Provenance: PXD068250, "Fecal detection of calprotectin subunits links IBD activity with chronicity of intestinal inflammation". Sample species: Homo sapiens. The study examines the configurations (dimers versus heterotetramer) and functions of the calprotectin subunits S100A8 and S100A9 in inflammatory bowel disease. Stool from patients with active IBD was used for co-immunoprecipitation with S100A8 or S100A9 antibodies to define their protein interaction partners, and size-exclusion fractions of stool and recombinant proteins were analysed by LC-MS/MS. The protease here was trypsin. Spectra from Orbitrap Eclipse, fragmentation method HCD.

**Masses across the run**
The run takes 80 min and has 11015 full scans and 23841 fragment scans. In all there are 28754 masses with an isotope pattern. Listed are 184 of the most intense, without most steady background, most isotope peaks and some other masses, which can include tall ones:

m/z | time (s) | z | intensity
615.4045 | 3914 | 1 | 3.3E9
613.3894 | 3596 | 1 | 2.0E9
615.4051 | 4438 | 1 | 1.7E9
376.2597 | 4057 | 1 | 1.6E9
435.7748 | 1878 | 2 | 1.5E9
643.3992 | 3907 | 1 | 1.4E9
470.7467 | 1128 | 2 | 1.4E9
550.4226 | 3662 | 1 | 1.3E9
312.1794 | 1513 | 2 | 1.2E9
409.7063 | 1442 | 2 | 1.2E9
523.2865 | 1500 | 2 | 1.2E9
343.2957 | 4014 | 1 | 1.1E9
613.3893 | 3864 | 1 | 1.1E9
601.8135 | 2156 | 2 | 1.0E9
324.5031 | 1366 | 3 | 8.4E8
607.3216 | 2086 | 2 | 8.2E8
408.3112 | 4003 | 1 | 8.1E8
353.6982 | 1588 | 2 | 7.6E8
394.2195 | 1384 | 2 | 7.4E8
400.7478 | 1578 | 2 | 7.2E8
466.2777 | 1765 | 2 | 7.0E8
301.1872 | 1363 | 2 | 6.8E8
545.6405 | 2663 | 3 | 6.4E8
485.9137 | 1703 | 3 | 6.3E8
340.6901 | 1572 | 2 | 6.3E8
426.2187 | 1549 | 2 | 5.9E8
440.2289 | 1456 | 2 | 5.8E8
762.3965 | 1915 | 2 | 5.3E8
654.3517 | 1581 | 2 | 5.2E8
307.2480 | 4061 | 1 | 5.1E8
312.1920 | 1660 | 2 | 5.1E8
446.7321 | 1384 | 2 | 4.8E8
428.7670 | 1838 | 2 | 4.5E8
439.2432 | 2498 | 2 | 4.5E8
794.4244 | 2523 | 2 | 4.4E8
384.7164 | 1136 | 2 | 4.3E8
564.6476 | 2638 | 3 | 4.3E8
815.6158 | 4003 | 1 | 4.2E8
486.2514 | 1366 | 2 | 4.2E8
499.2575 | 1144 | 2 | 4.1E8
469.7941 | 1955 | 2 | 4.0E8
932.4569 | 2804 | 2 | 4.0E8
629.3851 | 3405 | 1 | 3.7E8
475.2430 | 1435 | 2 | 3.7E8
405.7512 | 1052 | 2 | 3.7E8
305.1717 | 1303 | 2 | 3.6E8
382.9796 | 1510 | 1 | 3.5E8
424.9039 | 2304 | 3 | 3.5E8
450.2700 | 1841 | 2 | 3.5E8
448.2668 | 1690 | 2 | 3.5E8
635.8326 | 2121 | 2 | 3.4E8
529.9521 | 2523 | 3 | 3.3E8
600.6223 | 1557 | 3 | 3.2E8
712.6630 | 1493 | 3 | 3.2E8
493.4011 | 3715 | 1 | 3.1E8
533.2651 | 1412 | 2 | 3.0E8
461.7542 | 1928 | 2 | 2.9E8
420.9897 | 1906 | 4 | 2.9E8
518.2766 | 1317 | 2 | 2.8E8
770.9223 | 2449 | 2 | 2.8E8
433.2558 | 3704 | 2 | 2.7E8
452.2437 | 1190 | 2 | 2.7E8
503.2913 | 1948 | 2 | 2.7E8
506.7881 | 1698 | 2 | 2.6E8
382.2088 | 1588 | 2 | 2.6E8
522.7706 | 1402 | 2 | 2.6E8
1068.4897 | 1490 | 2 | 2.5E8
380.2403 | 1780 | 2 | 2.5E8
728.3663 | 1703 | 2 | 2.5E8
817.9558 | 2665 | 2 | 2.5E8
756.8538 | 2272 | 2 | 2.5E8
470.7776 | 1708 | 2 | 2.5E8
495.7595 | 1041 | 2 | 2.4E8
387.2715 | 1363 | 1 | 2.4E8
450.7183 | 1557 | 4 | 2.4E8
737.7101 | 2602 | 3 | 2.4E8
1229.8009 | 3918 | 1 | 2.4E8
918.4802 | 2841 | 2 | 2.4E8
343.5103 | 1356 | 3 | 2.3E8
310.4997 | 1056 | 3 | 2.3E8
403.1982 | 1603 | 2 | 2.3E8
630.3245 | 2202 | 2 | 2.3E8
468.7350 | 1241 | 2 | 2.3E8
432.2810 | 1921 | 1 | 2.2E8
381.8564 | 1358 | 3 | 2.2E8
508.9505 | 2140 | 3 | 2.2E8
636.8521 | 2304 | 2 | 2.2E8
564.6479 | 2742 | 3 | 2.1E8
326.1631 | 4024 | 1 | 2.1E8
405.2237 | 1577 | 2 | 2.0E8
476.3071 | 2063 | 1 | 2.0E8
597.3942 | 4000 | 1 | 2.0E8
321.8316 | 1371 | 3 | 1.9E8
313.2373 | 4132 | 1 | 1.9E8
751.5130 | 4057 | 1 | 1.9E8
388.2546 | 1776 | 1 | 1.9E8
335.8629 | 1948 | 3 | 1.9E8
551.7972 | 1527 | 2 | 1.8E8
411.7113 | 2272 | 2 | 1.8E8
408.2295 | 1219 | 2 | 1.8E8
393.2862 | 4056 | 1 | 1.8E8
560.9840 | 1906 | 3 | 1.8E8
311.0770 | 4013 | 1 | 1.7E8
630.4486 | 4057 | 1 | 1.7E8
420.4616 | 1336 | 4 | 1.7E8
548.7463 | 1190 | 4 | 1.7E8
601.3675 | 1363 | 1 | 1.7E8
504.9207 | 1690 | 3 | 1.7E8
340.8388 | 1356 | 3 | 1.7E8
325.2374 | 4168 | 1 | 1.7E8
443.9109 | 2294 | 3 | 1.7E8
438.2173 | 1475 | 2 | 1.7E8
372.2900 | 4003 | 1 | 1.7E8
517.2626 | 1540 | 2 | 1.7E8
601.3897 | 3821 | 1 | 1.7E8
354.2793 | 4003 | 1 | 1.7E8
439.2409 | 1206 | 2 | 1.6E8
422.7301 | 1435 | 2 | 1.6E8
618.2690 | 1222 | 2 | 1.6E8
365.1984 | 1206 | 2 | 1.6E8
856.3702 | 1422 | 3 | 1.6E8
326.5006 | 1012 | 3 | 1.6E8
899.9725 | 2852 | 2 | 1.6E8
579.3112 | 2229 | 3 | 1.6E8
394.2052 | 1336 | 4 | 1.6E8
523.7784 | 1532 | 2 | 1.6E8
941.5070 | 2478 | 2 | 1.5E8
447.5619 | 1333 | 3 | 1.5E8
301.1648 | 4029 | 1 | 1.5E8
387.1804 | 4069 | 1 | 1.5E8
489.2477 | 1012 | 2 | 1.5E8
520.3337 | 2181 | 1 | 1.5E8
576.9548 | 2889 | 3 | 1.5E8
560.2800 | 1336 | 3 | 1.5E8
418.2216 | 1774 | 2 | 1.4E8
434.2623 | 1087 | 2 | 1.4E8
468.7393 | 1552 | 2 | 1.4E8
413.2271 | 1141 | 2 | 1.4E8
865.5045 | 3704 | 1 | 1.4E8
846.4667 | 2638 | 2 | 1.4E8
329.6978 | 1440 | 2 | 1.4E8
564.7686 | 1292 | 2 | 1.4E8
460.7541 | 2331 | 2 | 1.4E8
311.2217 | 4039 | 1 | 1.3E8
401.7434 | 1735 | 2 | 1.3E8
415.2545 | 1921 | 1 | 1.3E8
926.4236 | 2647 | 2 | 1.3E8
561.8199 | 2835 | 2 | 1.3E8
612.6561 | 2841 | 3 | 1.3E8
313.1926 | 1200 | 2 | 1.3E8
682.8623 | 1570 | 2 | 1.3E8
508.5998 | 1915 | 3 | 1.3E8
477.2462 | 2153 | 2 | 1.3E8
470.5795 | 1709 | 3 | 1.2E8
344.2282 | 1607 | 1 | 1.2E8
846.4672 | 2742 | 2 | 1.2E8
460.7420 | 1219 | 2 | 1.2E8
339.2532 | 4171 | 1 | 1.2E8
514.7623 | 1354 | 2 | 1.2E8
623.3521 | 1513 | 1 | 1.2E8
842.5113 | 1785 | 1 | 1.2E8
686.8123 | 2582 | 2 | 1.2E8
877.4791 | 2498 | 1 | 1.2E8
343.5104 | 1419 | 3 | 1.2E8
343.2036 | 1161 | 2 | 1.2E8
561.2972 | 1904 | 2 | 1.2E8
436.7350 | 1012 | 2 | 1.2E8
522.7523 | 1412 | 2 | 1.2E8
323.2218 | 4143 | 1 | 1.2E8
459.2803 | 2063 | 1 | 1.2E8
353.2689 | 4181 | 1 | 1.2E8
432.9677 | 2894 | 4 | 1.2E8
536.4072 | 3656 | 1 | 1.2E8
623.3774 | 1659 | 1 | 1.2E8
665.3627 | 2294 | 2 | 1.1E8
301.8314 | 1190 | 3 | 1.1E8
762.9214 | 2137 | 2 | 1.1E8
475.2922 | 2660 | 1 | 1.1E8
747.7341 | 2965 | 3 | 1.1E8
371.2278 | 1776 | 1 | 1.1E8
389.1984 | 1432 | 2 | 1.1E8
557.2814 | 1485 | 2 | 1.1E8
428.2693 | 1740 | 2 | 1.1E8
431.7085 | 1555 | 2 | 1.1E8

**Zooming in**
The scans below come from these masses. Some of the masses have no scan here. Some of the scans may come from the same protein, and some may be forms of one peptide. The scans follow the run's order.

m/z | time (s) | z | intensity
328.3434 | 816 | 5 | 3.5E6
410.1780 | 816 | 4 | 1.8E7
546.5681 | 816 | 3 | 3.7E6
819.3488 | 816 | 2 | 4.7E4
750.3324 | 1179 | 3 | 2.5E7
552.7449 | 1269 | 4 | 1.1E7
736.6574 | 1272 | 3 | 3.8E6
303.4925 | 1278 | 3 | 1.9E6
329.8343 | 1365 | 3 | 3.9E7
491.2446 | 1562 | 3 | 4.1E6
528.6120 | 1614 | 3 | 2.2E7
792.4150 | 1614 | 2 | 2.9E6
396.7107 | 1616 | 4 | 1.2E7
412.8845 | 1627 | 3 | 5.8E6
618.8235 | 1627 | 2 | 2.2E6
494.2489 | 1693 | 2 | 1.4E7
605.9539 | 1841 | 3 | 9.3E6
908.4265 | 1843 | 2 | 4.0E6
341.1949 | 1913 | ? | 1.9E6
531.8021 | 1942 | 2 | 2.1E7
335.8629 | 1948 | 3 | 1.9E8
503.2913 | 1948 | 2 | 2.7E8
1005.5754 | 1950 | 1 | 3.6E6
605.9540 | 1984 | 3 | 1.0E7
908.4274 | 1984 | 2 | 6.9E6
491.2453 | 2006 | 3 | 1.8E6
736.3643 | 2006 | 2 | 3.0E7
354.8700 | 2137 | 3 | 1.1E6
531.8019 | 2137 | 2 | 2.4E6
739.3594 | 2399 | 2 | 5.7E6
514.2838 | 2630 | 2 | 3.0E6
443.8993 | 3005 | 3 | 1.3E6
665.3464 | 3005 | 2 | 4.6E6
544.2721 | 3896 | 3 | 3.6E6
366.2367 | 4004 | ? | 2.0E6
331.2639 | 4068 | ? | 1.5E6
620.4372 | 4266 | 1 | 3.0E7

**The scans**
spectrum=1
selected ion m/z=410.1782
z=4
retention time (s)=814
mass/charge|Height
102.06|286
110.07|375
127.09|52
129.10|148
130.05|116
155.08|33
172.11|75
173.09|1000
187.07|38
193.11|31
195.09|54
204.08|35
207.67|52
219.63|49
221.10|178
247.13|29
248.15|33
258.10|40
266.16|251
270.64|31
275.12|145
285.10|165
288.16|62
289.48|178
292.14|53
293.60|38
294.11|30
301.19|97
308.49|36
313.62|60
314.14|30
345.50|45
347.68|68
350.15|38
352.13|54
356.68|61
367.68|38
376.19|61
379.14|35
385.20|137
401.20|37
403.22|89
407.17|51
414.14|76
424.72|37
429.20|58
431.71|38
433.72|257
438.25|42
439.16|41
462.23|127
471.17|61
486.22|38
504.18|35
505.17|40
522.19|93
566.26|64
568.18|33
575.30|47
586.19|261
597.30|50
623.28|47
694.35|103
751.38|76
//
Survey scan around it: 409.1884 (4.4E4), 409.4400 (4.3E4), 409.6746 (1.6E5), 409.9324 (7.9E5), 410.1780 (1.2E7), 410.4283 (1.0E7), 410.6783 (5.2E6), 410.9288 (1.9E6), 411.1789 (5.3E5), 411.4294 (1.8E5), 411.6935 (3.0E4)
Call: M[+15.9949]HEGDEGPGHHHKPG (good); else MH[+15.9949]EGDEGPGHHHKPG (speculative)
Same sequence; the site is what is uncertain.
Peak annotations under the best match: [(102.06, "immonium E"), (110.07, "immonium H"), (155.08, "y2-H2O"), (173.09, "y2"), (187.07, "EG internal"), (195.09, "GH internal"), (219.63, "y4^2"), (221.10, "b2-CH4SO"), (247.13, "HH-CO internal"), (266.16, "HK internal"), (275.12, "HH internal"), (285.10, "b2"), (288.16, "y5^2"), (289.48, "y8^3"), (292.14, "PGH internal"), (293.60, "b5^2"), (301.19, "y3"), (308.49, "y9^3"), (350.15, "b3-CH4SO"), (356.68, "y6^2"), (385.20, "y7^2"), (403.22, "HHK internal"), (407.17, "b4-CH4SO"), (414.14, "b3"), (429.20, "PGHH internal"), (433.72, "y8^2"), (438.25, "y4"), (439.16, "HEGD internal"), (462.23, "y9^2"), (471.17, "b4"), (522.19, "b5-CH4SO"), (566.26, "PGHHH internal"), (568.18, "b5-H2O"), (575.30, "y5"), (586.19, "b5"), (694.35, "PGHHHK internal")]

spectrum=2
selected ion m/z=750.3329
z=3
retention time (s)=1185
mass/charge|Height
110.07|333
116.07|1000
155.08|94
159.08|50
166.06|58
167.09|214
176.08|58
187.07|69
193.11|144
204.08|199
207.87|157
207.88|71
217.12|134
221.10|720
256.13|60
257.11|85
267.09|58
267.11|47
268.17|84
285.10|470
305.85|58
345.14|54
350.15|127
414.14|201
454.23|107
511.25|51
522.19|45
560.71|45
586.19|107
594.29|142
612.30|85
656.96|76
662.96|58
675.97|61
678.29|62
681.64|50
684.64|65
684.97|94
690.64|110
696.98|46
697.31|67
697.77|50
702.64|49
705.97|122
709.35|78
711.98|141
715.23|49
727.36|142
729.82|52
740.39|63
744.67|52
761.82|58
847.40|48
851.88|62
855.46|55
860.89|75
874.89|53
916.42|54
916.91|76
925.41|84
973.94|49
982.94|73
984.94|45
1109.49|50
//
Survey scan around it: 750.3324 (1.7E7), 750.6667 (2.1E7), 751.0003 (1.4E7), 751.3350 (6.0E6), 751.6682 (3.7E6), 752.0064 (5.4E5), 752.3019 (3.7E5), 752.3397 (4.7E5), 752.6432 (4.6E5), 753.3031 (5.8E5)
Call: M[+15.9949]HEGDEGPGH[+57.0215]HHKPGLGEGTP (speculative); else M[+15.9949]HEGDEGPGHH[+57.0215]HKPGLGEGTP (speculative); else M[+15.9949]HEGDEGPGHHH[+57.0215]KPGLGEGTP (speculative)
Same sequence; the site is what is uncertain.
Peak annotations under the best match: [(110.07, "immonium H"), (116.07, "y1"), (155.08, "GP internal"), (159.08, "GT internal"), (187.07, "EG internal"), (217.12, "y2"), (221.10, "b2-CH4SO"), (256.13, "y3-H2O"), (257.11, "a2"), (267.09, "b2-H2O"), (267.11, "HE internal"), (268.17, "PGL internal"), (285.10, "b2"), (345.14, "GEGT internal"), (350.15, "b3-CH4SO"), (414.14, "b3"), (454.23, "PGLGE internal"), (511.25, "PGLGEG internal"), (522.19, "b5-CH4SO"), (560.71, "b10^2"), (586.19, "b5"), (612.30, "y7-H2O"), (697.77, "b12^2"), (709.35, "y8-H2O"), (715.23, "b6"), (727.36, "y8"), (761.82, "b13^2"), (855.46, "y9"), (973.94, "y19-H2O^2"), (982.94, "y19^2")]

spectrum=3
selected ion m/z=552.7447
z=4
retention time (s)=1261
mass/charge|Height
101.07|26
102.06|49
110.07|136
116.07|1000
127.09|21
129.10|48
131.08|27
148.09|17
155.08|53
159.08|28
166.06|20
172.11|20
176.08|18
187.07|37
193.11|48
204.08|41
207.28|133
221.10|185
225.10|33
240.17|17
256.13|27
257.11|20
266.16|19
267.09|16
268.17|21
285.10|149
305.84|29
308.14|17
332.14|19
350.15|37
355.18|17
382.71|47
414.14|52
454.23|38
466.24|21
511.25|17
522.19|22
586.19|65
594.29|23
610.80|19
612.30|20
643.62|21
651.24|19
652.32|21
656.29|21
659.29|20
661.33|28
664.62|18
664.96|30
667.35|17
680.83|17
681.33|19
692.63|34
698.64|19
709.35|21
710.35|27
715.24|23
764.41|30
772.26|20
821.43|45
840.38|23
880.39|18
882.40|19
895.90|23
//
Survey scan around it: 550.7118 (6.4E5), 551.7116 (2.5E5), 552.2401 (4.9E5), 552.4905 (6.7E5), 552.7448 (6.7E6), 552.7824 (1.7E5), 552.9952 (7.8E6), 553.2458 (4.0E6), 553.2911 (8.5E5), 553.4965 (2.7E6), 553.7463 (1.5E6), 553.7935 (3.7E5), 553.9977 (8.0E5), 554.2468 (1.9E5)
Call: M[+15.9949]HEGDEGP[+15.9949]GHHHKPGLGEGTP (speculative); else MH[+15.9949]EGDEGP[+15.9949]GHHHKPGLGEGTP (speculative); else M[+15.9949]HEGDEGPGHHHKP[+15.9949]GLGEGTP (speculative)
Same sequence; the site is what is uncertain.
Peak annotations under the best match: [(102.06, "immonium E"), (110.07, "immonium H"), (116.07, "y1"), (127.09, "PG-CO internal"), (131.08, "GT-CO internal"), (155.08, "PG internal"), (159.08, "GT internal"), (187.07, "EG internal"), (221.10, "b2-CH4SO"), (256.13, "y3-H2O"), (257.11, "a2"), (266.16, "HK internal"), (267.09, "b2-H2O"), (268.17, "PGL internal"), (285.10, "b2"), (308.14, "P[+15.9949]GH internal"), (350.15, "b3-CH4SO"), (414.14, "b3"), (454.23, "PGLGE internal"), (511.25, "PGLGEG internal"), (522.19, "b5-CH4SO"), (586.19, "b5"), (612.30, "y7-H2O"), (651.24, "b6-CH4SO"), (664.62, "b19^3"), (664.96, "b19^3 M+1"), (709.35, "y8-H2O"), (710.35, "y14-NH3^2"), (715.24, "b6"), (772.26, "b7")]

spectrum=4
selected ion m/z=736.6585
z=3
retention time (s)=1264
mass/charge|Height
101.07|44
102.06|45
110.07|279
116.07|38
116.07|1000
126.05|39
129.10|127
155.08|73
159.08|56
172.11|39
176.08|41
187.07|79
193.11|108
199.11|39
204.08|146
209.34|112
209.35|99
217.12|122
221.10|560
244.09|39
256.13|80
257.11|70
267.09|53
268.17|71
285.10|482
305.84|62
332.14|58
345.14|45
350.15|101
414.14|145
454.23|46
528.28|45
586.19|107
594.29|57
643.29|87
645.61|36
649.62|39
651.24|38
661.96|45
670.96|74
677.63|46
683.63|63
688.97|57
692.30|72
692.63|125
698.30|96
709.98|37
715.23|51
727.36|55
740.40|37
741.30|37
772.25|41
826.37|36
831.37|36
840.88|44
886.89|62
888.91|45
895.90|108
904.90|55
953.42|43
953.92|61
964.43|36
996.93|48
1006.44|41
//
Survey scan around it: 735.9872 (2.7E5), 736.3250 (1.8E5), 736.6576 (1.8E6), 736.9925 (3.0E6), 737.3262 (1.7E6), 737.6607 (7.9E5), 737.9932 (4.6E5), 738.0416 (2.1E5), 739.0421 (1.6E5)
Call: M[+15.9949]HEGDEGP[+15.9949]GHHHKPGLGEGTP (speculative); else MH[+15.9949]EGDEGP[+15.9949]GHHHKPGLGEGTP (speculative)
Same sequence; the site is what is uncertain.
Peak annotations under the best match: [(102.06, "immonium E"), (110.07, "immonium H"), (116.07, "y1"), (155.08, "PG internal"), (159.08, "GT internal"), (187.07, "EG internal"), (199.11, "y2-H2O"), (217.12, "y2"), (221.10, "b2-CH4SO"), (244.09, "GEG internal"), (256.13, "y3-H2O"), (257.11, "a2"), (267.09, "b2-H2O"), (268.17, "PGL internal"), (285.10, "b2"), (345.14, "GEGT internal"), (350.15, "b3-CH4SO"), (414.14, "b3"), (454.23, "PGLGE internal"), (586.19, "b5"), (651.24, "b6-CH4SO"), (715.23, "b6"), (727.36, "y8"), (741.30, "b13^2"), (772.25, "b7"), (888.91, "y18-H2O^2"), (953.42, "y19-H2O^2"), (953.92, "y19-NH3^2")]

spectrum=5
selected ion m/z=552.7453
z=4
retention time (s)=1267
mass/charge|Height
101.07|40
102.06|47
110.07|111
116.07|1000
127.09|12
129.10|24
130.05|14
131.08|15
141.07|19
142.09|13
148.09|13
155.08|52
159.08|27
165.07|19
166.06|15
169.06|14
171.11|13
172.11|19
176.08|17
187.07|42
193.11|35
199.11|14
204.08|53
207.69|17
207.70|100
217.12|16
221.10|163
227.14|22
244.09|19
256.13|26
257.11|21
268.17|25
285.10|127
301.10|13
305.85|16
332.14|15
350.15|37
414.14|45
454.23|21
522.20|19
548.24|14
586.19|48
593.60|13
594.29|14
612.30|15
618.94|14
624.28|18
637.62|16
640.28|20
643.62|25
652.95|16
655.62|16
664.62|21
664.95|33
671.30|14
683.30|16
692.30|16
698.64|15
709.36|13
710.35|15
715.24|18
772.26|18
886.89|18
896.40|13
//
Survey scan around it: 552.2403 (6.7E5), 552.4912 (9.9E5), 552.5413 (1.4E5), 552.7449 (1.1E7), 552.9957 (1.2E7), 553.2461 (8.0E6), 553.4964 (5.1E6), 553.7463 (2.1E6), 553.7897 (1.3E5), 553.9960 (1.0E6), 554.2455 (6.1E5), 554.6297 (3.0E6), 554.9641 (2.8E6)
Call: M[+15.9949]HEGDEGP[+15.9949]GHHHKPGLGEGTP (speculative); else M[+15.9949]HEGDEGPGHHHKP[+15.9949]GLGEGTP (speculative); else MH[+15.9949]EGDEGP[+15.9949]GHHHKPGLGEGTP (speculative)
Same sequence; the site is what is uncertain.
Peak annotations under the best match: [(102.06, "immonium E"), (110.07, "immonium H"), (116.07, "y1"), (127.09, "PG-CO internal"), (131.08, "GT-CO internal"), (141.07, "GT-H2O internal"), (155.08, "PG internal"), (159.08, "GT internal"), (169.06, "EG-H2O internal"), (171.11, "GL internal"), (187.07, "EG internal"), (199.11, "y2-H2O"), (217.12, "y2"), (221.10, "b2-CH4SO"), (244.09, "GEG internal"), (256.13, "y3-H2O"), (257.11, "a2"), (268.17, "PGL internal"), (285.10, "b2"), (350.15, "b3-CH4SO"), (414.14, "b3"), (454.23, "PGLGE internal"), (522.20, "b5-CH4SO"), (548.24, "parent-H2O^4"), (586.19, "b5"), (612.30, "y7-H2O"), (664.62, "b19^3"), (664.95, "b19^3 M+1"), (709.36, "y8-H2O"), (710.35, "y14-NH3^2"), (715.24, "b6"), (772.26, "b7")]

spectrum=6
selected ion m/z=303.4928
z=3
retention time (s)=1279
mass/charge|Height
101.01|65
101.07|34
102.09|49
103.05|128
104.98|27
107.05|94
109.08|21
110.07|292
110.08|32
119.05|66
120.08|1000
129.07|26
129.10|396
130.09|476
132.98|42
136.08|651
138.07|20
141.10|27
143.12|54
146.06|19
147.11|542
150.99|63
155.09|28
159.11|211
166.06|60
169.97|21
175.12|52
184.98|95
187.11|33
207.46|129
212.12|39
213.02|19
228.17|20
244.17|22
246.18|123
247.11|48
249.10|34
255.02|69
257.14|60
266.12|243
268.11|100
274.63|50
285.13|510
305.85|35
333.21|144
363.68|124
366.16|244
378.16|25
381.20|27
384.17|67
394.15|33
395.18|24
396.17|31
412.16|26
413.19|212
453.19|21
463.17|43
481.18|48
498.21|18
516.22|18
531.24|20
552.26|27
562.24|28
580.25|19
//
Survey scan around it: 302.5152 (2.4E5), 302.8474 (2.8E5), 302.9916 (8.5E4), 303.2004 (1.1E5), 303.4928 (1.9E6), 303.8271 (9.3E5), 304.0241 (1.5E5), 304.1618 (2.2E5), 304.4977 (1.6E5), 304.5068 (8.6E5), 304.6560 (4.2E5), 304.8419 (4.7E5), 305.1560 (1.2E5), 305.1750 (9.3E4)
Call: FHQYSVK (firm)
Peak annotations: [(101.07, "immonium Q"), (110.07, "immonium H"), (120.08, "immonium F"), (129.10, "y1-H2O"), (130.09, "y1-NH3"), (136.08, "immonium Y"), (147.11, "y1"), (159.11, "SV-CO internal"), (187.11, "SV internal"), (228.17, "y2-H2O"), (246.18, "y2"), (257.14, "a2"), (285.13, "b2"), (333.21, "y3"), (381.20, "y6^2"), (395.18, "b3-H2O"), (396.17, "b3-NH3"), (413.19, "b3"), (516.22, "HQYS internal")]

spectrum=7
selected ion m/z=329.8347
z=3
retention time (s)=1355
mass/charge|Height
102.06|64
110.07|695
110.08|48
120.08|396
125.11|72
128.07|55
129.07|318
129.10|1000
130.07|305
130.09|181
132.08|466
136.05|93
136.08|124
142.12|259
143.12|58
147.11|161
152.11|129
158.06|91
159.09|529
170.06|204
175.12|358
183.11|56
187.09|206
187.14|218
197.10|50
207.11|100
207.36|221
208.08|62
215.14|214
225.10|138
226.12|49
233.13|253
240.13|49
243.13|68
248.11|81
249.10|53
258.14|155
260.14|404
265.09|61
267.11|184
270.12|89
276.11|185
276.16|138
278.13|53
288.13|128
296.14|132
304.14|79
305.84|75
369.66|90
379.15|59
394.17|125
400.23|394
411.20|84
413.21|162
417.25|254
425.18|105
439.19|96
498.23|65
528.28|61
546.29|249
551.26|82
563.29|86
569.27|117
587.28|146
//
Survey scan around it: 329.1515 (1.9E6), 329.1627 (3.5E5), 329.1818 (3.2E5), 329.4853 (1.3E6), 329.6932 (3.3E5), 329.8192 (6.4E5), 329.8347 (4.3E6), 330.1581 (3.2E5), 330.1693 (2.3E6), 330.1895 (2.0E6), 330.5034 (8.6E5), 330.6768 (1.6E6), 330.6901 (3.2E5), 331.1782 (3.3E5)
Call: no confident match

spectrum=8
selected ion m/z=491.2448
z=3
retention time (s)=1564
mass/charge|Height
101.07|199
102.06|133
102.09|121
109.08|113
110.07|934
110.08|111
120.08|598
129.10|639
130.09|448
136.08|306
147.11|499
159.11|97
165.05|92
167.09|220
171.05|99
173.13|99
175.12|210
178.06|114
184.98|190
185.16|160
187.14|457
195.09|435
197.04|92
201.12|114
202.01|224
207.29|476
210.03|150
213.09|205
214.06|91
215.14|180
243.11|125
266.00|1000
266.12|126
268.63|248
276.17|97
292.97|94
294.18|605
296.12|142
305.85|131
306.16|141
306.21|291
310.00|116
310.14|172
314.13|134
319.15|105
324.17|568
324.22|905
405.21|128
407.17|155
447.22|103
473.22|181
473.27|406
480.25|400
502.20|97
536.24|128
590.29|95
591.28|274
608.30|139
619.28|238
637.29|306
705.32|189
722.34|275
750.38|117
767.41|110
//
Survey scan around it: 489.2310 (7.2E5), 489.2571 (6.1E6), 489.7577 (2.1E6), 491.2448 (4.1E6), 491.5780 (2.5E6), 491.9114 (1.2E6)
Call: LGH[+15.9949]PDTLNQGEFK (fair)
Peak annotations: [(101.07, "immonium Q"), (102.06, "immonium E"), (110.07, "immonium H"), (120.08, "immonium F"), (129.10, "y1-H2O"), (130.09, "y1-NH3"), (147.11, "y1"), (187.14, "TL-CO internal"), (213.09, "PD internal"), (215.14, "TL internal"), (243.11, "NQ internal"), (268.63, "b5^2"), (276.17, "y2-H2O"), (294.18, "y2"), (296.12, "PDT-H2O internal"), (306.16, "b3-H2O"), (310.14, "b6-H2O^2"), (314.13, "PDT internal"), (319.15, "b6^2"), (324.17, "b3"), (405.21, "y3-H2O"), (480.25, "y4"), (536.24, "b5"), (590.29, "y5-H2O"), (591.28, "y5-NH3"), (608.30, "y5"), (619.28, "b6-H2O"), (637.29, "b6"), (705.32, "y6-NH3"), (722.34, "y6"), (750.38, "b7")]

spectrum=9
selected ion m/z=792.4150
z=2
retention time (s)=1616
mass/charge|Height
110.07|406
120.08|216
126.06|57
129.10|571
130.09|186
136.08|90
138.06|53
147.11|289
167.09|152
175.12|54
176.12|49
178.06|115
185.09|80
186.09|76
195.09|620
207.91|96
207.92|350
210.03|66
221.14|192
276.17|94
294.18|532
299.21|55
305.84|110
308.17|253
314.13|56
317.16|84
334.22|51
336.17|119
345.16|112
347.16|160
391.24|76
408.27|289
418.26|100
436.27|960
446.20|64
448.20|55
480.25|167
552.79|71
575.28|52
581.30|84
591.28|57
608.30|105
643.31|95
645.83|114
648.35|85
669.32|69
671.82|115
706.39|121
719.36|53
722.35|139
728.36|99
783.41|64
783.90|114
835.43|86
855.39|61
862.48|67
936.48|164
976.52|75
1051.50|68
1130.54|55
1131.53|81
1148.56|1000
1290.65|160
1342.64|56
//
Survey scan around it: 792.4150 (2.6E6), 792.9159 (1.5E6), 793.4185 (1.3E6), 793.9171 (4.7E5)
Call: KLGHPDTLNQGEFK (firm)
Peak annotations: [(110.07, "immonium H"), (120.08, "immonium F"), (129.10, "y1-H2O"), (130.09, "y1-NH3"), (147.11, "y1"), (167.09, "GH-CO internal"), (186.09, "QG internal"), (195.09, "GH internal"), (276.17, "y2-H2O"), (294.18, "y2"), (299.21, "b3"), (308.17, "LGH internal"), (314.13, "PDT internal"), (408.27, "a4"), (418.26, "b4-H2O"), (436.27, "b4"), (480.25, "y4"), (552.79, "b10^2"), (581.30, "b11^2"), (591.28, "y5-NH3"), (608.30, "y5"), (643.31, "y11^2"), (645.83, "b12^2"), (648.35, "b6"), (669.32, "PDTLNQ internal"), (671.82, "y12^2"), (719.36, "b13^2"), (722.35, "y6"), (728.36, "y13^2"), (783.41, "parent-H2O^2"), (783.90, "parent-NH3^2"), (835.43, "y7"), (862.48, "b8"), (936.48, "y8"), (976.52, "b9"), (1051.50, "y9"), (1130.54, "y10-H2O"), (1131.53, "y10-NH3"), (1148.56, "y10"), (1290.65, "b12"), (1342.64, "y12")]

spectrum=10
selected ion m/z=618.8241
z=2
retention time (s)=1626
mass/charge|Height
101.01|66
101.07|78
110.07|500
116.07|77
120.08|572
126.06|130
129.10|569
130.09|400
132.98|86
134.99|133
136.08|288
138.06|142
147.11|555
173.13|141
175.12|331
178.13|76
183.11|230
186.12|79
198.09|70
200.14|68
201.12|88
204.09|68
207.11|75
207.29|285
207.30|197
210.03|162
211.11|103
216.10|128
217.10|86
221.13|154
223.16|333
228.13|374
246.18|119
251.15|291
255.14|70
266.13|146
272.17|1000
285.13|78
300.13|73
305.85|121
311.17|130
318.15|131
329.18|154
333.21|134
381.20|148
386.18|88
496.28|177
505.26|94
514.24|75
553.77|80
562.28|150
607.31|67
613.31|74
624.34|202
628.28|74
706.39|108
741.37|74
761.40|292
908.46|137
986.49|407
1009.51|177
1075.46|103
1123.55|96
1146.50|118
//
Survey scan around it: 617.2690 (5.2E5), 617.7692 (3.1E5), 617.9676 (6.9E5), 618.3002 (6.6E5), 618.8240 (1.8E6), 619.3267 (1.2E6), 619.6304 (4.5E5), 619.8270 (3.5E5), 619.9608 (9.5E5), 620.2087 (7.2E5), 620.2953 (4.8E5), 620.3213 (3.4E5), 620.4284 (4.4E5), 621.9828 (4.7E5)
Compared with scan 6, this peptide measures about 328.18 Da heavier. Shared peaks include that scan's y1, y2, y3 and y6^2. Moved by the same mass: that scan's b2 to 613.31 (b5 here), b3 to 741.37 (b6 here).
Call: INTFHQYSVK (firm)
Peak annotations: [(101.07, "immonium Q"), (110.07, "immonium H"), (120.08, "immonium F"), (129.10, "y1-H2O"), (130.09, "y1-NH3"), (136.08, "immonium Y"), (147.11, "y1"), (198.09, "NT-H2O internal"), (200.14, "a2"), (211.11, "b2-NH3"), (216.10, "NT internal"), (228.13, "b2"), (246.18, "y2"), (266.13, "HQ internal"), (285.13, "FH internal"), (311.17, "b3-H2O"), (329.18, "b3"), (333.21, "y3"), (381.20, "y6^2"), (386.18, "TFH internal"), (496.28, "y4"), (505.26, "y8^2"), (514.24, "TFHQ internal"), (553.77, "y9-NH3^2"), (562.28, "y9^2"), (607.31, "y5-NH3"), (613.31, "b5"), (624.34, "y5"), (741.37, "b6"), (761.40, "y6"), (908.46, "y7"), (1009.51, "y8"), (1123.55, "y9")]

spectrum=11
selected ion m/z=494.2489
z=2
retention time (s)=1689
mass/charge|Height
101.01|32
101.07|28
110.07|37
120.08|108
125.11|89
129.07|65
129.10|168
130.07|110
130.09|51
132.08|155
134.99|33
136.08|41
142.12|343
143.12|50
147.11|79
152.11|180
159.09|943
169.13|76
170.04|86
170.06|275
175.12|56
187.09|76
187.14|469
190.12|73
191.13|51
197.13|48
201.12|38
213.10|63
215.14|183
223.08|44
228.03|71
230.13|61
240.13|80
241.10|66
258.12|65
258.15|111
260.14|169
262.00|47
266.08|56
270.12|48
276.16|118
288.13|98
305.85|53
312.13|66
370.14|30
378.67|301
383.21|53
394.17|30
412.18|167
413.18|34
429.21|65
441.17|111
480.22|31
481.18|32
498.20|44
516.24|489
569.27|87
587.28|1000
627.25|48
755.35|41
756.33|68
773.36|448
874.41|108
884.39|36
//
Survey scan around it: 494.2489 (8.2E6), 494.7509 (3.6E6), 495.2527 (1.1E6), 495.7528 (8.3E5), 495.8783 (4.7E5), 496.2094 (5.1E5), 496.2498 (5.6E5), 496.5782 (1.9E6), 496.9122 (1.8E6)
Call: LTWASH[+15.9949]EK (good)
Peak annotations: [(110.07, "immonium H"), (129.10, "y1-H2O"), (130.09, "y1-NH3"), (147.11, "y1"), (159.09, "immonium W"), (187.14, "a2"), (197.13, "b2-H2O"), (215.14, "b2"), (230.13, "WA-CO internal"), (258.12, "WA internal"), (258.15, "y2-H2O"), (260.14, "TW-CO internal"), (270.12, "TW-H2O internal"), (276.16, "y2"), (288.13, "TW internal"), (312.13, "ASH[+15.9949] internal"), (370.14, "SH[+15.9949]E internal"), (378.67, "y6-NH3^2"), (383.21, "b3-H2O"), (412.18, "y3-NH3"), (429.21, "y3"), (441.17, "ASH[+15.9949]E internal"), (516.24, "y4"), (569.27, "y5-H2O"), (587.28, "y5"), (755.35, "y6-H2O"), (756.33, "y6-NH3"), (773.36, "y6"), (874.41, "y7")]

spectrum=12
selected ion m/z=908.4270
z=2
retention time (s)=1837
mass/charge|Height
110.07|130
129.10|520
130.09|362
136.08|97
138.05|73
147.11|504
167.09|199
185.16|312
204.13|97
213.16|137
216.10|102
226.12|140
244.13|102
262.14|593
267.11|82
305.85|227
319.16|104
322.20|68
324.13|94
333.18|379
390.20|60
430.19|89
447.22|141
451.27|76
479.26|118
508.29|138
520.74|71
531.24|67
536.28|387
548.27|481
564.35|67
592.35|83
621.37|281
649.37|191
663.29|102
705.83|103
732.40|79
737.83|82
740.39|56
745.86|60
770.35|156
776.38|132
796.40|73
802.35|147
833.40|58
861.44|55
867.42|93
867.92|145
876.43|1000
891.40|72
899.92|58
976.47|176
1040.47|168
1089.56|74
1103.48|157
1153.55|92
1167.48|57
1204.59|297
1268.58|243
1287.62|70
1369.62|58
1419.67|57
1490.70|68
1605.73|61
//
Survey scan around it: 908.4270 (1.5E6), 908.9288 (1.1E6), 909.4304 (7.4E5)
Call: VIEH[+57.0215]IM[+15.9949]EDLDTNADK (fair)
Peak annotations: [(110.07, "immonium H"), (129.10, "y1-H2O"), (130.09, "y1-NH3"), (147.11, "y1"), (185.16, "a2"), (213.16, "b2"), (216.10, "TN internal"), (244.13, "y2-H2O"), (262.14, "y2"), (324.13, "EH[+57.0215] internal"), (333.18, "y3"), (430.19, "y4-NH3"), (447.22, "y4"), (508.29, "a4"), (520.74, "b8^2"), (531.24, "y5-NH3"), (536.28, "b4"), (548.27, "y5"), (621.37, "a5"), (649.37, "b5"), (663.29, "y6"), (705.83, "y12-CH4SO^2"), (732.40, "b6-CH4SO"), (737.83, "y12^2"), (770.35, "y13-CH4SO^2"), (776.38, "y7"), (796.40, "b6"), (802.35, "y13^2"), (861.44, "b7-CH4SO"), (876.43, "parent-CH4SO^2"), (891.40, "y8"), (899.92, "parent-NH3^2"), (976.47, "b8-CH4SO"), (1040.47, "b8"), (1089.56, "b9-CH4SO"), (1103.48, "y10-CH4SO"), (1153.55, "b9"), (1167.48, "y10"), (1204.59, "b10-CH4SO"), (1268.58, "b10"), (1369.62, "b11"), (1419.67, "b12-CH4SO"), (1605.73, "b14-CH4SO")]

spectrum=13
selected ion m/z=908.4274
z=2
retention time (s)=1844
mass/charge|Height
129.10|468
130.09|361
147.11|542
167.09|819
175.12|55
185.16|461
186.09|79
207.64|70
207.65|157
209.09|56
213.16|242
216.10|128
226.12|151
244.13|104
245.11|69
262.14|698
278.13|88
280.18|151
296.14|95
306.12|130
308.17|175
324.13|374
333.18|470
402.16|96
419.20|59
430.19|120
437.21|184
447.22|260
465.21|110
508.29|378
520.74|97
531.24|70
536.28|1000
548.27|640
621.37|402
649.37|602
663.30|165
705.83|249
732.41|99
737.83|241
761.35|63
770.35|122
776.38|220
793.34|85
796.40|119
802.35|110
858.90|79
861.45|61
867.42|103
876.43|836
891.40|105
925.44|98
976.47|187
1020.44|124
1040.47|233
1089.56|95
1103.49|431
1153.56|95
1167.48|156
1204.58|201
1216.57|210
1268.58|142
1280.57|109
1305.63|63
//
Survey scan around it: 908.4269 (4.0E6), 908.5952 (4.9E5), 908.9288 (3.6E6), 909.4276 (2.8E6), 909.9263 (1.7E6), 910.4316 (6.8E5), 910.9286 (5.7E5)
Call: VIEH[+57.0215]IM[+15.9949]EDLDTNADK (good)
Peak annotations: [(129.10, "y1-H2O"), (130.09, "y1-NH3"), (147.11, "y1"), (185.16, "a2"), (186.09, "NA internal"), (213.16, "b2"), (216.10, "TN internal"), (244.13, "y2-H2O"), (245.11, "y2-NH3"), (262.14, "y2"), (280.18, "H[+57.0215]I-CO internal"), (296.14, "EH[+57.0215]-CO internal"), (306.12, "EH[+57.0215]-H2O internal"), (308.17, "H[+57.0215]I internal"), (324.13, "EH[+57.0215] internal"), (333.18, "y3"), (402.16, "DTNA internal"), (419.20, "IEH[+57.0215]-H2O internal"), (430.19, "y4-NH3"), (437.21, "IEH[+57.0215] internal"), (447.22, "y4"), (508.29, "a4"), (520.74, "b8^2"), (531.24, "y5-NH3"), (536.28, "b4"), (548.27, "y5"), (621.37, "a5"), (649.37, "b5"), (663.30, "y6"), (705.83, "y12-CH4SO^2"), (732.41, "b6-CH4SO"), (737.83, "y12^2"), (770.35, "y13-CH4SO^2"), (776.38, "y7"), (793.34, "y13-H2O^2"), (796.40, "b6"), (802.35, "y13^2"), (858.90, "y14^2"), (861.45, "b7-CH4SO"), (876.43, "parent-CH4SO^2"), (891.40, "y8"), (925.44, "b7"), (976.47, "b8-CH4SO"), (1020.44, "y9"), (1040.47, "b8"), (1089.56, "b9-CH4SO"), (1103.49, "y10-CH4SO"), (1153.56, "b9"), (1167.48, "y10"), (1204.58, "b10-CH4SO"), (1216.57, "y11-CH4SO"), (1268.58, "b10"), (1280.57, "y11"), (1305.63, "b11-CH4SO")]

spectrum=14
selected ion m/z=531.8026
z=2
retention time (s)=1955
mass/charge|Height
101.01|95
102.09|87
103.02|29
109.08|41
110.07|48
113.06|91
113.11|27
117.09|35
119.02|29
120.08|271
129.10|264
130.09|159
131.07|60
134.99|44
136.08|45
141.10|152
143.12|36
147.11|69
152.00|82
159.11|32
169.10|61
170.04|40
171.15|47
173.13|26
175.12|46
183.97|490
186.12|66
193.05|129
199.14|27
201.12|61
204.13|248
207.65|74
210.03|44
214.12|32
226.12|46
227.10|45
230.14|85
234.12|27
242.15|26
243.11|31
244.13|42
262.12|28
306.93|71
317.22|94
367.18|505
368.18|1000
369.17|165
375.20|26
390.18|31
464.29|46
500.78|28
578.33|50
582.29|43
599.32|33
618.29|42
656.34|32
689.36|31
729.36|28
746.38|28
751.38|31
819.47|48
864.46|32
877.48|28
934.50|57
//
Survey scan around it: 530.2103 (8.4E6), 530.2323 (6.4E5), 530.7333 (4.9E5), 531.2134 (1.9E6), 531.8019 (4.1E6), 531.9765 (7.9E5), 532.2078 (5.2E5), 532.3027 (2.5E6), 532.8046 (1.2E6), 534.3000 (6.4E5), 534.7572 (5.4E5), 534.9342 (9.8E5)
Call: no confident match

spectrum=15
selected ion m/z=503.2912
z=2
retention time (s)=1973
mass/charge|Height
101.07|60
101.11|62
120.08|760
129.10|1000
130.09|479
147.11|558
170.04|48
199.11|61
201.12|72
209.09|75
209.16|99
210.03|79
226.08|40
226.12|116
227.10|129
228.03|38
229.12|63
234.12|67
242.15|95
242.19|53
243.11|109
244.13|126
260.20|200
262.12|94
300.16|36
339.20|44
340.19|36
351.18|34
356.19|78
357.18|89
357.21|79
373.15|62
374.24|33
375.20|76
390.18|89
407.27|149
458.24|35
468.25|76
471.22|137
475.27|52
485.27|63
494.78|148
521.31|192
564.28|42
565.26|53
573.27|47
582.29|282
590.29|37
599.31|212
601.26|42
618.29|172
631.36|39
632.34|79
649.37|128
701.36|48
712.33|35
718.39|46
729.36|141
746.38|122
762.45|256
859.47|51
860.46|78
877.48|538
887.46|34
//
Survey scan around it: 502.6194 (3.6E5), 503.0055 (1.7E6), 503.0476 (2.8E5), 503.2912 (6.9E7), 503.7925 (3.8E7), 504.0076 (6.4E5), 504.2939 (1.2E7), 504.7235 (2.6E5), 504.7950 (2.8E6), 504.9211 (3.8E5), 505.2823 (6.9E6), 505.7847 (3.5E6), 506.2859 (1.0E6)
Call: KDLQNFLK (firm)
Peak annotations: [(101.07, "immonium Q"), (101.11, "a1"), (120.08, "immonium F"), (129.10, "y1-H2O"), (130.09, "y1-NH3"), (147.11, "y1"), (201.12, "DL-CO internal"), (226.12, "b2-H2O"), (227.10, "b2-NH3"), (229.12, "DL internal"), (234.12, "NF-CO internal"), (242.15, "LQ internal"), (242.19, "y2-H2O"), (243.11, "QN internal"), (244.13, "b2"), (260.20, "y2"), (262.12, "NF internal"), (300.16, "b5^2"), (339.20, "b3-H2O"), (340.19, "b3-NH3"), (356.19, "LQN internal"), (357.18, "DLQ internal"), (357.21, "b3"), (375.20, "NFL internal"), (390.18, "QNF internal"), (407.27, "y3"), (468.25, "b4-NH3"), (471.22, "DLQN internal"), (485.27, "b4"), (494.78, "parent-NH3^2"), (521.31, "y4"), (582.29, "b5-NH3"), (599.31, "b5"), (632.34, "y5-NH3"), (649.37, "y5"), (718.39, "a6"), (729.36, "b6-NH3"), (746.38, "b6"), (762.45, "y6"), (859.47, "b7"), (860.46, "y7-NH3"), (877.48, "y7")]

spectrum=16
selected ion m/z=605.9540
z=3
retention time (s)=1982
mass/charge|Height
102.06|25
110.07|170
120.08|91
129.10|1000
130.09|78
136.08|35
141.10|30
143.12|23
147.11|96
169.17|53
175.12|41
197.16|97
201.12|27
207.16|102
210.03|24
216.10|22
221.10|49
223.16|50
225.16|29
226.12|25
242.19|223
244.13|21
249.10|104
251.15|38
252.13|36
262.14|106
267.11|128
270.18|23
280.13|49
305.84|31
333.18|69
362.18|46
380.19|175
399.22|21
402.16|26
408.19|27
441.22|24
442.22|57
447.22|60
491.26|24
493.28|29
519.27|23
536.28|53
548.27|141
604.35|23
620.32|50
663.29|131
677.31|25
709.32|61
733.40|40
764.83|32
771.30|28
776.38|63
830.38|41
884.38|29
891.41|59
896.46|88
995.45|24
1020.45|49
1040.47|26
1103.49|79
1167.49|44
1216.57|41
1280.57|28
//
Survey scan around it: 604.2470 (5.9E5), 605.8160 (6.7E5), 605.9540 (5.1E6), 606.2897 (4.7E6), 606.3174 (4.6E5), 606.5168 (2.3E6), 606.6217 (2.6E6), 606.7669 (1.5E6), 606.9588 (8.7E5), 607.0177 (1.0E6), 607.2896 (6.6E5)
The same neutral mass as scan 13, in a different charge state, but 2 min later. A modification may sit on another residue here, which would move the fragments between the two sites. Recurring here: scan 13's y4, y5, y6, y7, y8, y9, y10 and y11.
Call: [+57.0215]-VIEHIM[+15.9949]EDLDTNADK (good)
Peak annotations: [(102.06, "immonium E"), (110.07, "immonium H"), (129.10, "a1"), (130.09, "y1-NH3"), (147.11, "y1"), (216.10, "TN internal"), (223.16, "HI-CO internal"), (242.19, "a2"), (244.13, "y2-H2O"), (249.10, "EH-H2O internal"), (251.15, "HI internal"), (262.14, "y2"), (267.11, "EH internal"), (270.18, "b2"), (333.18, "y3"), (362.18, "IEH-H2O internal"), (380.19, "IEH internal"), (399.22, "b3"), (402.16, "DTNA internal"), (447.22, "y4"), (493.28, "IEHI internal"), (536.28, "b4"), (548.27, "y5"), (663.29, "y6"), (677.31, "y12-CH4SO^2"), (709.32, "y12^2"), (764.83, "y13-H2O^2"), (776.38, "y7"), (830.38, "y14^2"), (891.41, "y8"), (1020.45, "y9"), (1040.47, "b8"), (1103.49, "y10-CH4SO"), (1167.49, "y10"), (1216.57, "y11-CH4SO"), (1280.57, "y11")]

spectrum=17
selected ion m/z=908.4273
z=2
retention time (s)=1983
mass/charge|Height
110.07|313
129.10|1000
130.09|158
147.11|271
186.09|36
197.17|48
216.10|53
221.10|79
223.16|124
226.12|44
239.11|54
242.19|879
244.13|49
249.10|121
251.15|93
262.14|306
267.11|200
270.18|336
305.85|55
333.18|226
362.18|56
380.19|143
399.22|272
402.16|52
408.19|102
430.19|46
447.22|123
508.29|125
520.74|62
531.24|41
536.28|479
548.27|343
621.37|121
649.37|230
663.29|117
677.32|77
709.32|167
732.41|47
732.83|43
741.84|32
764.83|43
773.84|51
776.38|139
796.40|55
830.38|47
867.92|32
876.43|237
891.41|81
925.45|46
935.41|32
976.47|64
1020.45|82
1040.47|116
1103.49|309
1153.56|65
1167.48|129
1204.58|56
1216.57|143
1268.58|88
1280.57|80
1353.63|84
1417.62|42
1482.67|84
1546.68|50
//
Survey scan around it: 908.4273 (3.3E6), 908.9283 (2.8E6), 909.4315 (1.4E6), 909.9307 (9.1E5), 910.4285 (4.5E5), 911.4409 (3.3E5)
Same neutral mass as scan 16, at another charge and at about the same time. Recurring here: that scan's y6, y7, y8, y9, y10, y11, y12^2 and y14^2.
Call: [+57.0215]-VIEHIM[+15.9949]EDLDTNADK (good)
Peak annotations: [(110.07, "immonium H"), (129.10, "a1"), (130.09, "y1-NH3"), (147.11, "y1"), (186.09, "NA internal"), (216.10, "TN internal"), (223.16, "HI-CO internal"), (239.11, "EH-CO internal"), (242.19, "a2"), (244.13, "y2-H2O"), (249.10, "EH-H2O internal"), (251.15, "HI internal"), (262.14, "y2"), (267.11, "EH internal"), (270.18, "b2"), (333.18, "y3"), (362.18, "IEH-H2O internal"), (380.19, "IEH internal"), (399.22, "b3"), (402.16, "DTNA internal"), (430.19, "y4-NH3"), (447.22, "y4"), (508.29, "a4"), (520.74, "b8^2"), (531.24, "y5-NH3"), (536.28, "b4"), (548.27, "y5"), (621.37, "a5"), (649.37, "b5"), (663.29, "y6"), (677.32, "y12-CH4SO^2"), (709.32, "y12^2"), (732.41, "b6-CH4SO"), (741.84, "y13-CH4SO^2"), (764.83, "y13-H2O^2"), (773.84, "y13^2"), (776.38, "y7"), (796.40, "b6"), (830.38, "y14^2"), (876.43, "parent-CH4SO^2"), (891.41, "y8"), (925.45, "b7"), (976.47, "b8-CH4SO"), (1020.45, "y9"), (1040.47, "b8"), (1103.49, "y10-CH4SO"), (1153.56, "b9"), (1167.48, "y10"), (1204.58, "b10-CH4SO"), (1216.57, "y11-CH4SO"), (1268.58, "b10"), (1280.57, "y11"), (1353.63, "y12-CH4SO"), (1417.62, "y12"), (1482.67, "y13-CH4SO"), (1546.68, "y13")]

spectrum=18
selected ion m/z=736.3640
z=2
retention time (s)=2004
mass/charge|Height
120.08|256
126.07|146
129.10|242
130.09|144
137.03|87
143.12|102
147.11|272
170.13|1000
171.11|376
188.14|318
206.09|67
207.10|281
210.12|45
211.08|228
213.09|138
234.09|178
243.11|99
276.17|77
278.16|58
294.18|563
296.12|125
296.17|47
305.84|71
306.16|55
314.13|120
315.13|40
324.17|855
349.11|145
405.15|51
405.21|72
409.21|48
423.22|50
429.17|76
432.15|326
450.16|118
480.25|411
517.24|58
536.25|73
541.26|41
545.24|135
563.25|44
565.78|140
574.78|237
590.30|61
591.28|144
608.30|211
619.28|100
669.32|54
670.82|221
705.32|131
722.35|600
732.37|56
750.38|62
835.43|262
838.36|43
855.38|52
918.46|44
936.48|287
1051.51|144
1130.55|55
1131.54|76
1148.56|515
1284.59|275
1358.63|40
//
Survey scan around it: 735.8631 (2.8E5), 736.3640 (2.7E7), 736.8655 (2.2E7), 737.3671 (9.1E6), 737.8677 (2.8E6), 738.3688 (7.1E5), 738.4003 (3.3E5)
Compared with scan 9, the neutral mass is about 112.10 Da lighter. Shared peaks include scan 9's y2, y4, y5, y6, y7, y8, y9 and y10. Moved by the same mass: that scan's b4 to 324.17 (b3 here), b6 to 536.25 (b5 here), b8 to 750.38 (b7 here).
Call: LGH[+15.9949]PDTLNQGEFK (good)
Peak annotations: [(120.08, "immonium F"), (129.10, "y1-H2O"), (130.09, "y1-NH3"), (143.12, "a2"), (147.11, "y1"), (171.11, "b2"), (211.08, "GH[+15.9949] internal"), (213.09, "PD internal"), (243.11, "NQ internal"), (276.17, "y2-H2O"), (294.18, "y2"), (296.12, "PDT-H2O internal"), (296.17, "a3"), (306.16, "b3-H2O"), (314.13, "PDT internal"), (315.13, "QGE internal"), (324.17, "b3"), (405.21, "y3-H2O"), (423.22, "y3"), (429.17, "NQGE internal"), (480.25, "y4"), (536.25, "b5"), (541.26, "PDTLN internal"), (565.78, "y10-H2O^2"), (574.78, "y10^2"), (590.30, "y5-H2O"), (591.28, "y5-NH3"), (608.30, "y5"), (619.28, "b6-H2O"), (669.32, "PDTLNQ internal"), (670.82, "y12-H2O^2"), (705.32, "y6-NH3"), (722.35, "y6"), (732.37, "b7-H2O"), (750.38, "b7"), (835.43, "y7"), (918.46, "y8-H2O"), (936.48, "y8"), (1051.51, "y9"), (1130.55, "y10-H2O"), (1131.54, "y10-NH3"), (1148.56, "y10"), (1284.59, "y11-NH3"), (1358.63, "y12")]

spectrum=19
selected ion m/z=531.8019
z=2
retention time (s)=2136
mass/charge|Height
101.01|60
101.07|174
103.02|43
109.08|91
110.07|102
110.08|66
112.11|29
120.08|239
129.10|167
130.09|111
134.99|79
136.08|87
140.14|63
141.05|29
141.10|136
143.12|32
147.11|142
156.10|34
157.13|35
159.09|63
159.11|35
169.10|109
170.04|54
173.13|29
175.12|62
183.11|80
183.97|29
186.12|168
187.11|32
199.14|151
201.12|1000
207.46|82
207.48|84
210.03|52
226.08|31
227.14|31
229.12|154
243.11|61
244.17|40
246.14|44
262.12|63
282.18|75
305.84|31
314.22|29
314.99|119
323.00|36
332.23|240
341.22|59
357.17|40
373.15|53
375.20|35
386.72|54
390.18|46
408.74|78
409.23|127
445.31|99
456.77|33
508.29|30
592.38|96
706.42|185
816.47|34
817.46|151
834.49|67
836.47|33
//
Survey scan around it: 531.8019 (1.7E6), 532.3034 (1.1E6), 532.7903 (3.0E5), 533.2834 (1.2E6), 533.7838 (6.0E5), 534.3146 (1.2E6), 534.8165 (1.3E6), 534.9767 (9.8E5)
Call: DLQNFLK[+57.0215]K (good)
Peak annotations: [(101.07, "immonium Q"), (120.08, "immonium F"), (129.10, "y1-H2O"), (130.09, "y1-NH3"), (147.11, "y1"), (201.12, "a2"), (229.12, "b2"), (243.11, "QN internal"), (262.12, "NF internal"), (314.22, "y2-H2O"), (332.23, "y2"), (357.17, "b3"), (375.20, "NFL internal"), (390.18, "QNF internal"), (409.23, "y6-NH3^2"), (445.31, "y3"), (592.38, "y4"), (706.42, "y5"), (817.46, "y6-NH3"), (834.49, "y6")]

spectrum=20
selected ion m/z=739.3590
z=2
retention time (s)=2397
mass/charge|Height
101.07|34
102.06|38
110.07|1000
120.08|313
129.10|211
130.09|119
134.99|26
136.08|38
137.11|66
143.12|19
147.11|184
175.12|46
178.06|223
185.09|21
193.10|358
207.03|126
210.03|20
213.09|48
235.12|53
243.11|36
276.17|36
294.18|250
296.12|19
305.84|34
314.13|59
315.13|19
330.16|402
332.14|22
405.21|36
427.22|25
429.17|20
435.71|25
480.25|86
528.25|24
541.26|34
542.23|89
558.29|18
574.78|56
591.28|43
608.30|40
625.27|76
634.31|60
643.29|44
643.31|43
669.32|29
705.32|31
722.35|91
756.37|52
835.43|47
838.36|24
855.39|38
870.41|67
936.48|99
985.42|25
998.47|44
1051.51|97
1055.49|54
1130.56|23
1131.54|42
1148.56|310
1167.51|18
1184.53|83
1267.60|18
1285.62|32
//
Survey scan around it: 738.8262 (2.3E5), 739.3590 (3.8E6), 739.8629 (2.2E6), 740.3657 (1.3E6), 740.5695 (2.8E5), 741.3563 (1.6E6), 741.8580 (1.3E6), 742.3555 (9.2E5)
Call: no confident match

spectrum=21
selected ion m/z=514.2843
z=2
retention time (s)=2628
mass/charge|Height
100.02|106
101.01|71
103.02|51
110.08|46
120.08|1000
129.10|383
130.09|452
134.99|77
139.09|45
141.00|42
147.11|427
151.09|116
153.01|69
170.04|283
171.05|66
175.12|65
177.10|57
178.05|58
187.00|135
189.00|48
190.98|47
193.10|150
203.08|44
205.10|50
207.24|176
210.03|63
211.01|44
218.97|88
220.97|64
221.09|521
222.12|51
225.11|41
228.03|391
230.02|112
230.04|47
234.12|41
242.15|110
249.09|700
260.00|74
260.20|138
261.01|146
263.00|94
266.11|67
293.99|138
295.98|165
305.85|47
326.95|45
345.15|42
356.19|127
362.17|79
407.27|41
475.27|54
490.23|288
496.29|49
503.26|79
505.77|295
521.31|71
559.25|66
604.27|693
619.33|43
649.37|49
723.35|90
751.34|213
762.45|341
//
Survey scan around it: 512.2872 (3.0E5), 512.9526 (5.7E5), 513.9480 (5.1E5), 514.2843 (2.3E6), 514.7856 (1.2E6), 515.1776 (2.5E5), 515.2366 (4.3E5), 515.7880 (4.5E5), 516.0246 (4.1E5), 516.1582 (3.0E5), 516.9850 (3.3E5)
Against scan 15, the neutral mass is about 21.99 Da heavier. Recurring here: scan 15's y1, y2, y3, y4, y5 and y6. Shifted by that mass: that scan's b2 to 266.11.
Call: KDLQNFLK with a sodium ion in place of a proton (+21.982 Da) (unlocalised) (good)
Peak annotations: [(120.08, "immonium F"), (129.10, "y1-H2O"), (130.09, "y1-NH3"), (147.11, "y1"), (242.15, "LQ internal"), (249.09, "b2-NH3"), (260.20, "y2"), (266.11, "b2"), (356.19, "LQN internal"), (362.17, "b3-NH3"), (407.27, "y3"), (490.23, "b4-NH3"), (503.26, "LQNF internal"), (505.77, "parent-NH3^2"), (521.31, "y4"), (604.27, "b5-NH3"), (649.37, "y5"), (751.34, "b6-NH3"), (762.45, "y6")]

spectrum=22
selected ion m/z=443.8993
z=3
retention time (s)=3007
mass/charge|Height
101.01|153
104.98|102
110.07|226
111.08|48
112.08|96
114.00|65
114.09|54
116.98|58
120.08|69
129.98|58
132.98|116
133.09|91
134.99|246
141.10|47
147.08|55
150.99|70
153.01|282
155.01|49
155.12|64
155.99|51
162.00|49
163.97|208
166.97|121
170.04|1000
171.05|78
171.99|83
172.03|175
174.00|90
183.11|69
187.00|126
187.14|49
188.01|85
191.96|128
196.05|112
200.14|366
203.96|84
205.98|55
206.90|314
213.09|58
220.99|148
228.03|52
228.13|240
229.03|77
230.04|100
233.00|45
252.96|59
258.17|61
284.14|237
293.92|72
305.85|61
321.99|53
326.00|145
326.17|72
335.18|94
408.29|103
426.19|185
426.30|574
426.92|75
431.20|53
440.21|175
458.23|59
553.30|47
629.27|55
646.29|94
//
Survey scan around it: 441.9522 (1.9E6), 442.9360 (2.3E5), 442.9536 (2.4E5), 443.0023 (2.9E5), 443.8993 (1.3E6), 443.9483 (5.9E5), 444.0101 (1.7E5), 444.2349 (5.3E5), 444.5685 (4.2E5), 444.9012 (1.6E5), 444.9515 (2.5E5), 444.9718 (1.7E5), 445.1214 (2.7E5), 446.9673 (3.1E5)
Call: NIETIINTFHQ (firm)
Peak annotations: [(110.07, "immonium H"), (120.08, "immonium F"), (147.08, "y1"), (200.14, "a2"), (228.13, "b2"), (284.14, "y2"), (431.20, "y3"), (440.21, "b4-H2O"), (458.23, "b4"), (553.30, "b5-H2O"), (629.27, "y5-NH3"), (646.29, "y5")]

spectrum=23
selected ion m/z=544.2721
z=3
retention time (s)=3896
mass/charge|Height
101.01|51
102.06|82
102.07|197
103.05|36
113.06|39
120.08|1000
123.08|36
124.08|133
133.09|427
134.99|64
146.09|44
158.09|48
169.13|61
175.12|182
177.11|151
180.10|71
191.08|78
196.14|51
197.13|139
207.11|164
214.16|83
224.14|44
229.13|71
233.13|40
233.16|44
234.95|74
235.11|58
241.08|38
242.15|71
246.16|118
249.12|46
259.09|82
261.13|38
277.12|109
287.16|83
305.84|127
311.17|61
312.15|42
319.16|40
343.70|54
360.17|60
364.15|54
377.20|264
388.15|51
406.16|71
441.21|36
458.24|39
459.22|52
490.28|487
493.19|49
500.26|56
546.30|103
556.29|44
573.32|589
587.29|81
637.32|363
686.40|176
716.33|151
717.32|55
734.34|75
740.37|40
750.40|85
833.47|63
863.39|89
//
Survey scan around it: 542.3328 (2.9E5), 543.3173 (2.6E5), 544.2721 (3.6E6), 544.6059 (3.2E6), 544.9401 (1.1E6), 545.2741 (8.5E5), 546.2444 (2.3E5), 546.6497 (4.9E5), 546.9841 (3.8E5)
Call: QLSFEEFIM[+15.9949]LMAR (firm)
Peak annotations: [(102.06, "immonium E"), (120.08, "immonium F"), (158.09, "y1-NH3"), (175.12, "y1"), (207.11, "SF-CO internal"), (214.16, "a2"), (224.14, "b2-H2O"), (229.13, "y2-NH3"), (233.13, "IM[+15.9949]-CO internal"), (235.11, "SF internal"), (241.08, "EE-H2O internal"), (242.15, "b2"), (246.16, "y2"), (249.12, "FE-CO internal"), (259.09, "EE internal"), (261.13, "IM[+15.9949] internal"), (277.12, "FE internal"), (287.16, "y5-CH4SO^2"), (311.17, "b3-H2O"), (312.15, "b3-NH3"), (319.16, "y5^2"), (360.17, "y3-NH3"), (364.15, "SFE internal"), (377.20, "y3"), (388.15, "FEE-H2O internal"), (406.16, "FEE internal"), (458.24, "b4-H2O"), (459.22, "b4-NH3"), (490.28, "y4"), (493.19, "SFEE internal"), (573.32, "y5-CH4SO"), (587.29, "b5-H2O"), (637.32, "y5"), (686.40, "y6-CH4SO"), (716.33, "b6-H2O"), (734.34, "b6"), (750.40, "y6"), (833.47, "y7-CH4SO"), (863.39, "b7-H2O")]

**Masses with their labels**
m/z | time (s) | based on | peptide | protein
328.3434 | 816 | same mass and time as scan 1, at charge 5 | M[+15.9949]HEGDEGPGHHHKPG (site uncertain) | S100A9
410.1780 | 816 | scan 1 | M[+15.9949]HEGDEGPGHHHKPG (site uncertain) | S100A9
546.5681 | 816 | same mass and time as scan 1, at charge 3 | M[+15.9949]HEGDEGPGHHHKPG (site uncertain) | S100A9
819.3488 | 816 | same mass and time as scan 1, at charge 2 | M[+15.9949]HEGDEGPGHHHKPG (site uncertain) | S100A9
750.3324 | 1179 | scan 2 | M[+15.9949]HEGDEGPGH[+57.0215]HHKPGLGEGTP (only a guess) | S100A9, if the peptide is right
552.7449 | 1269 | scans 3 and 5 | M[+15.9949]HEGDEGP[+15.9949]GHHHKPGLGEGTP (only a guess) | S100A9, if the peptide is right
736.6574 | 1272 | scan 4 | M[+15.9949]HEGDEGP[+15.9949]GHHHKPGLGEGTP (only a guess) | S100A9, if the peptide is right
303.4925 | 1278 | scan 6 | FHQYSVK | S100A9
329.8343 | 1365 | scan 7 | unknown | -
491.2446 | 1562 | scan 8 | LGH[+15.9949]PDTLNQGEFK (uncertain) | S100A9, if the peptide is right
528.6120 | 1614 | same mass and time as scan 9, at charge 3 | KLGHPDTLNQGEFK | S100A9
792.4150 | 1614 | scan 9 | KLGHPDTLNQGEFK | S100A9
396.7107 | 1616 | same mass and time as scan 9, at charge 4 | KLGHPDTLNQGEFK | S100A9
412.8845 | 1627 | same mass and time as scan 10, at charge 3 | INTFHQYSVK | S100A9
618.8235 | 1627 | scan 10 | INTFHQYSVK | S100A9
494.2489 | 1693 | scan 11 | LTWASH[+15.9949]EK | S100A9
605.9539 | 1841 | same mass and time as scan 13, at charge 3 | VIEH[+57.0215]IM[+15.9949]EDLDTNADK | S100A9
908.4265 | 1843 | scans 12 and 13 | VIEH[+57.0215]IM[+15.9949]EDLDTNADK | S100A9
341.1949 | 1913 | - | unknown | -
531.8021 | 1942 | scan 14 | unknown | -
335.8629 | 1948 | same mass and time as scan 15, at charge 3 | KDLQNFLK | S100A9
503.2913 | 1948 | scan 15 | KDLQNFLK | S100A9
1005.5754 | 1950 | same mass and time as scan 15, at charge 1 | KDLQNFLK | S100A9
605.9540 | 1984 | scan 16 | [+57.0215]-VIEHIM[+15.9949]EDLDTNADK | S100A9
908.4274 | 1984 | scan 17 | [+57.0215]-VIEHIM[+15.9949]EDLDTNADK | S100A9
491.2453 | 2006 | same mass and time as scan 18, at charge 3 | LGH[+15.9949]PDTLNQGEFK | S100A9
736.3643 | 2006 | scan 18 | LGH[+15.9949]PDTLNQGEFK | S100A9
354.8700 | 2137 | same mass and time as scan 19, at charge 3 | DLQNFLK[+57.0215]K | S100A9
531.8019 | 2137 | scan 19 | DLQNFLK[+57.0215]K | S100A9
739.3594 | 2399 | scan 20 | unknown | -
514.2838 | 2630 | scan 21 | KDLQNFLK with a sodium ion in place of a proton (+21.982 Da) (unlocalised) | S100A9
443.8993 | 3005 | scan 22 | NIETIINTFHQ | S100A9
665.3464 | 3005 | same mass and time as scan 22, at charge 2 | NIETIINTFHQ | S100A9
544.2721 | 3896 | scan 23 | QLSFEEFIM[+15.9949]LMAR | S100A9
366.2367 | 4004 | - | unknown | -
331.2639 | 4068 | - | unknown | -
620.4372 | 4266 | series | likely an ethoxylated polymer, one of a series 44.026 Da apart in neutral mass | -

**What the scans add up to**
- Scans 1, 6, 9, 10, 11, 13, 15, 16, 17, 18, 19, 21, 22 and 23: 11 peptides of Protein S100-A9 (S100A9, P06702). These scans cover residues 11-38, 43-51 and 58-108 of its 114 residues. Scans 2, 3, 4, 5, 8 and 12 may belong here too.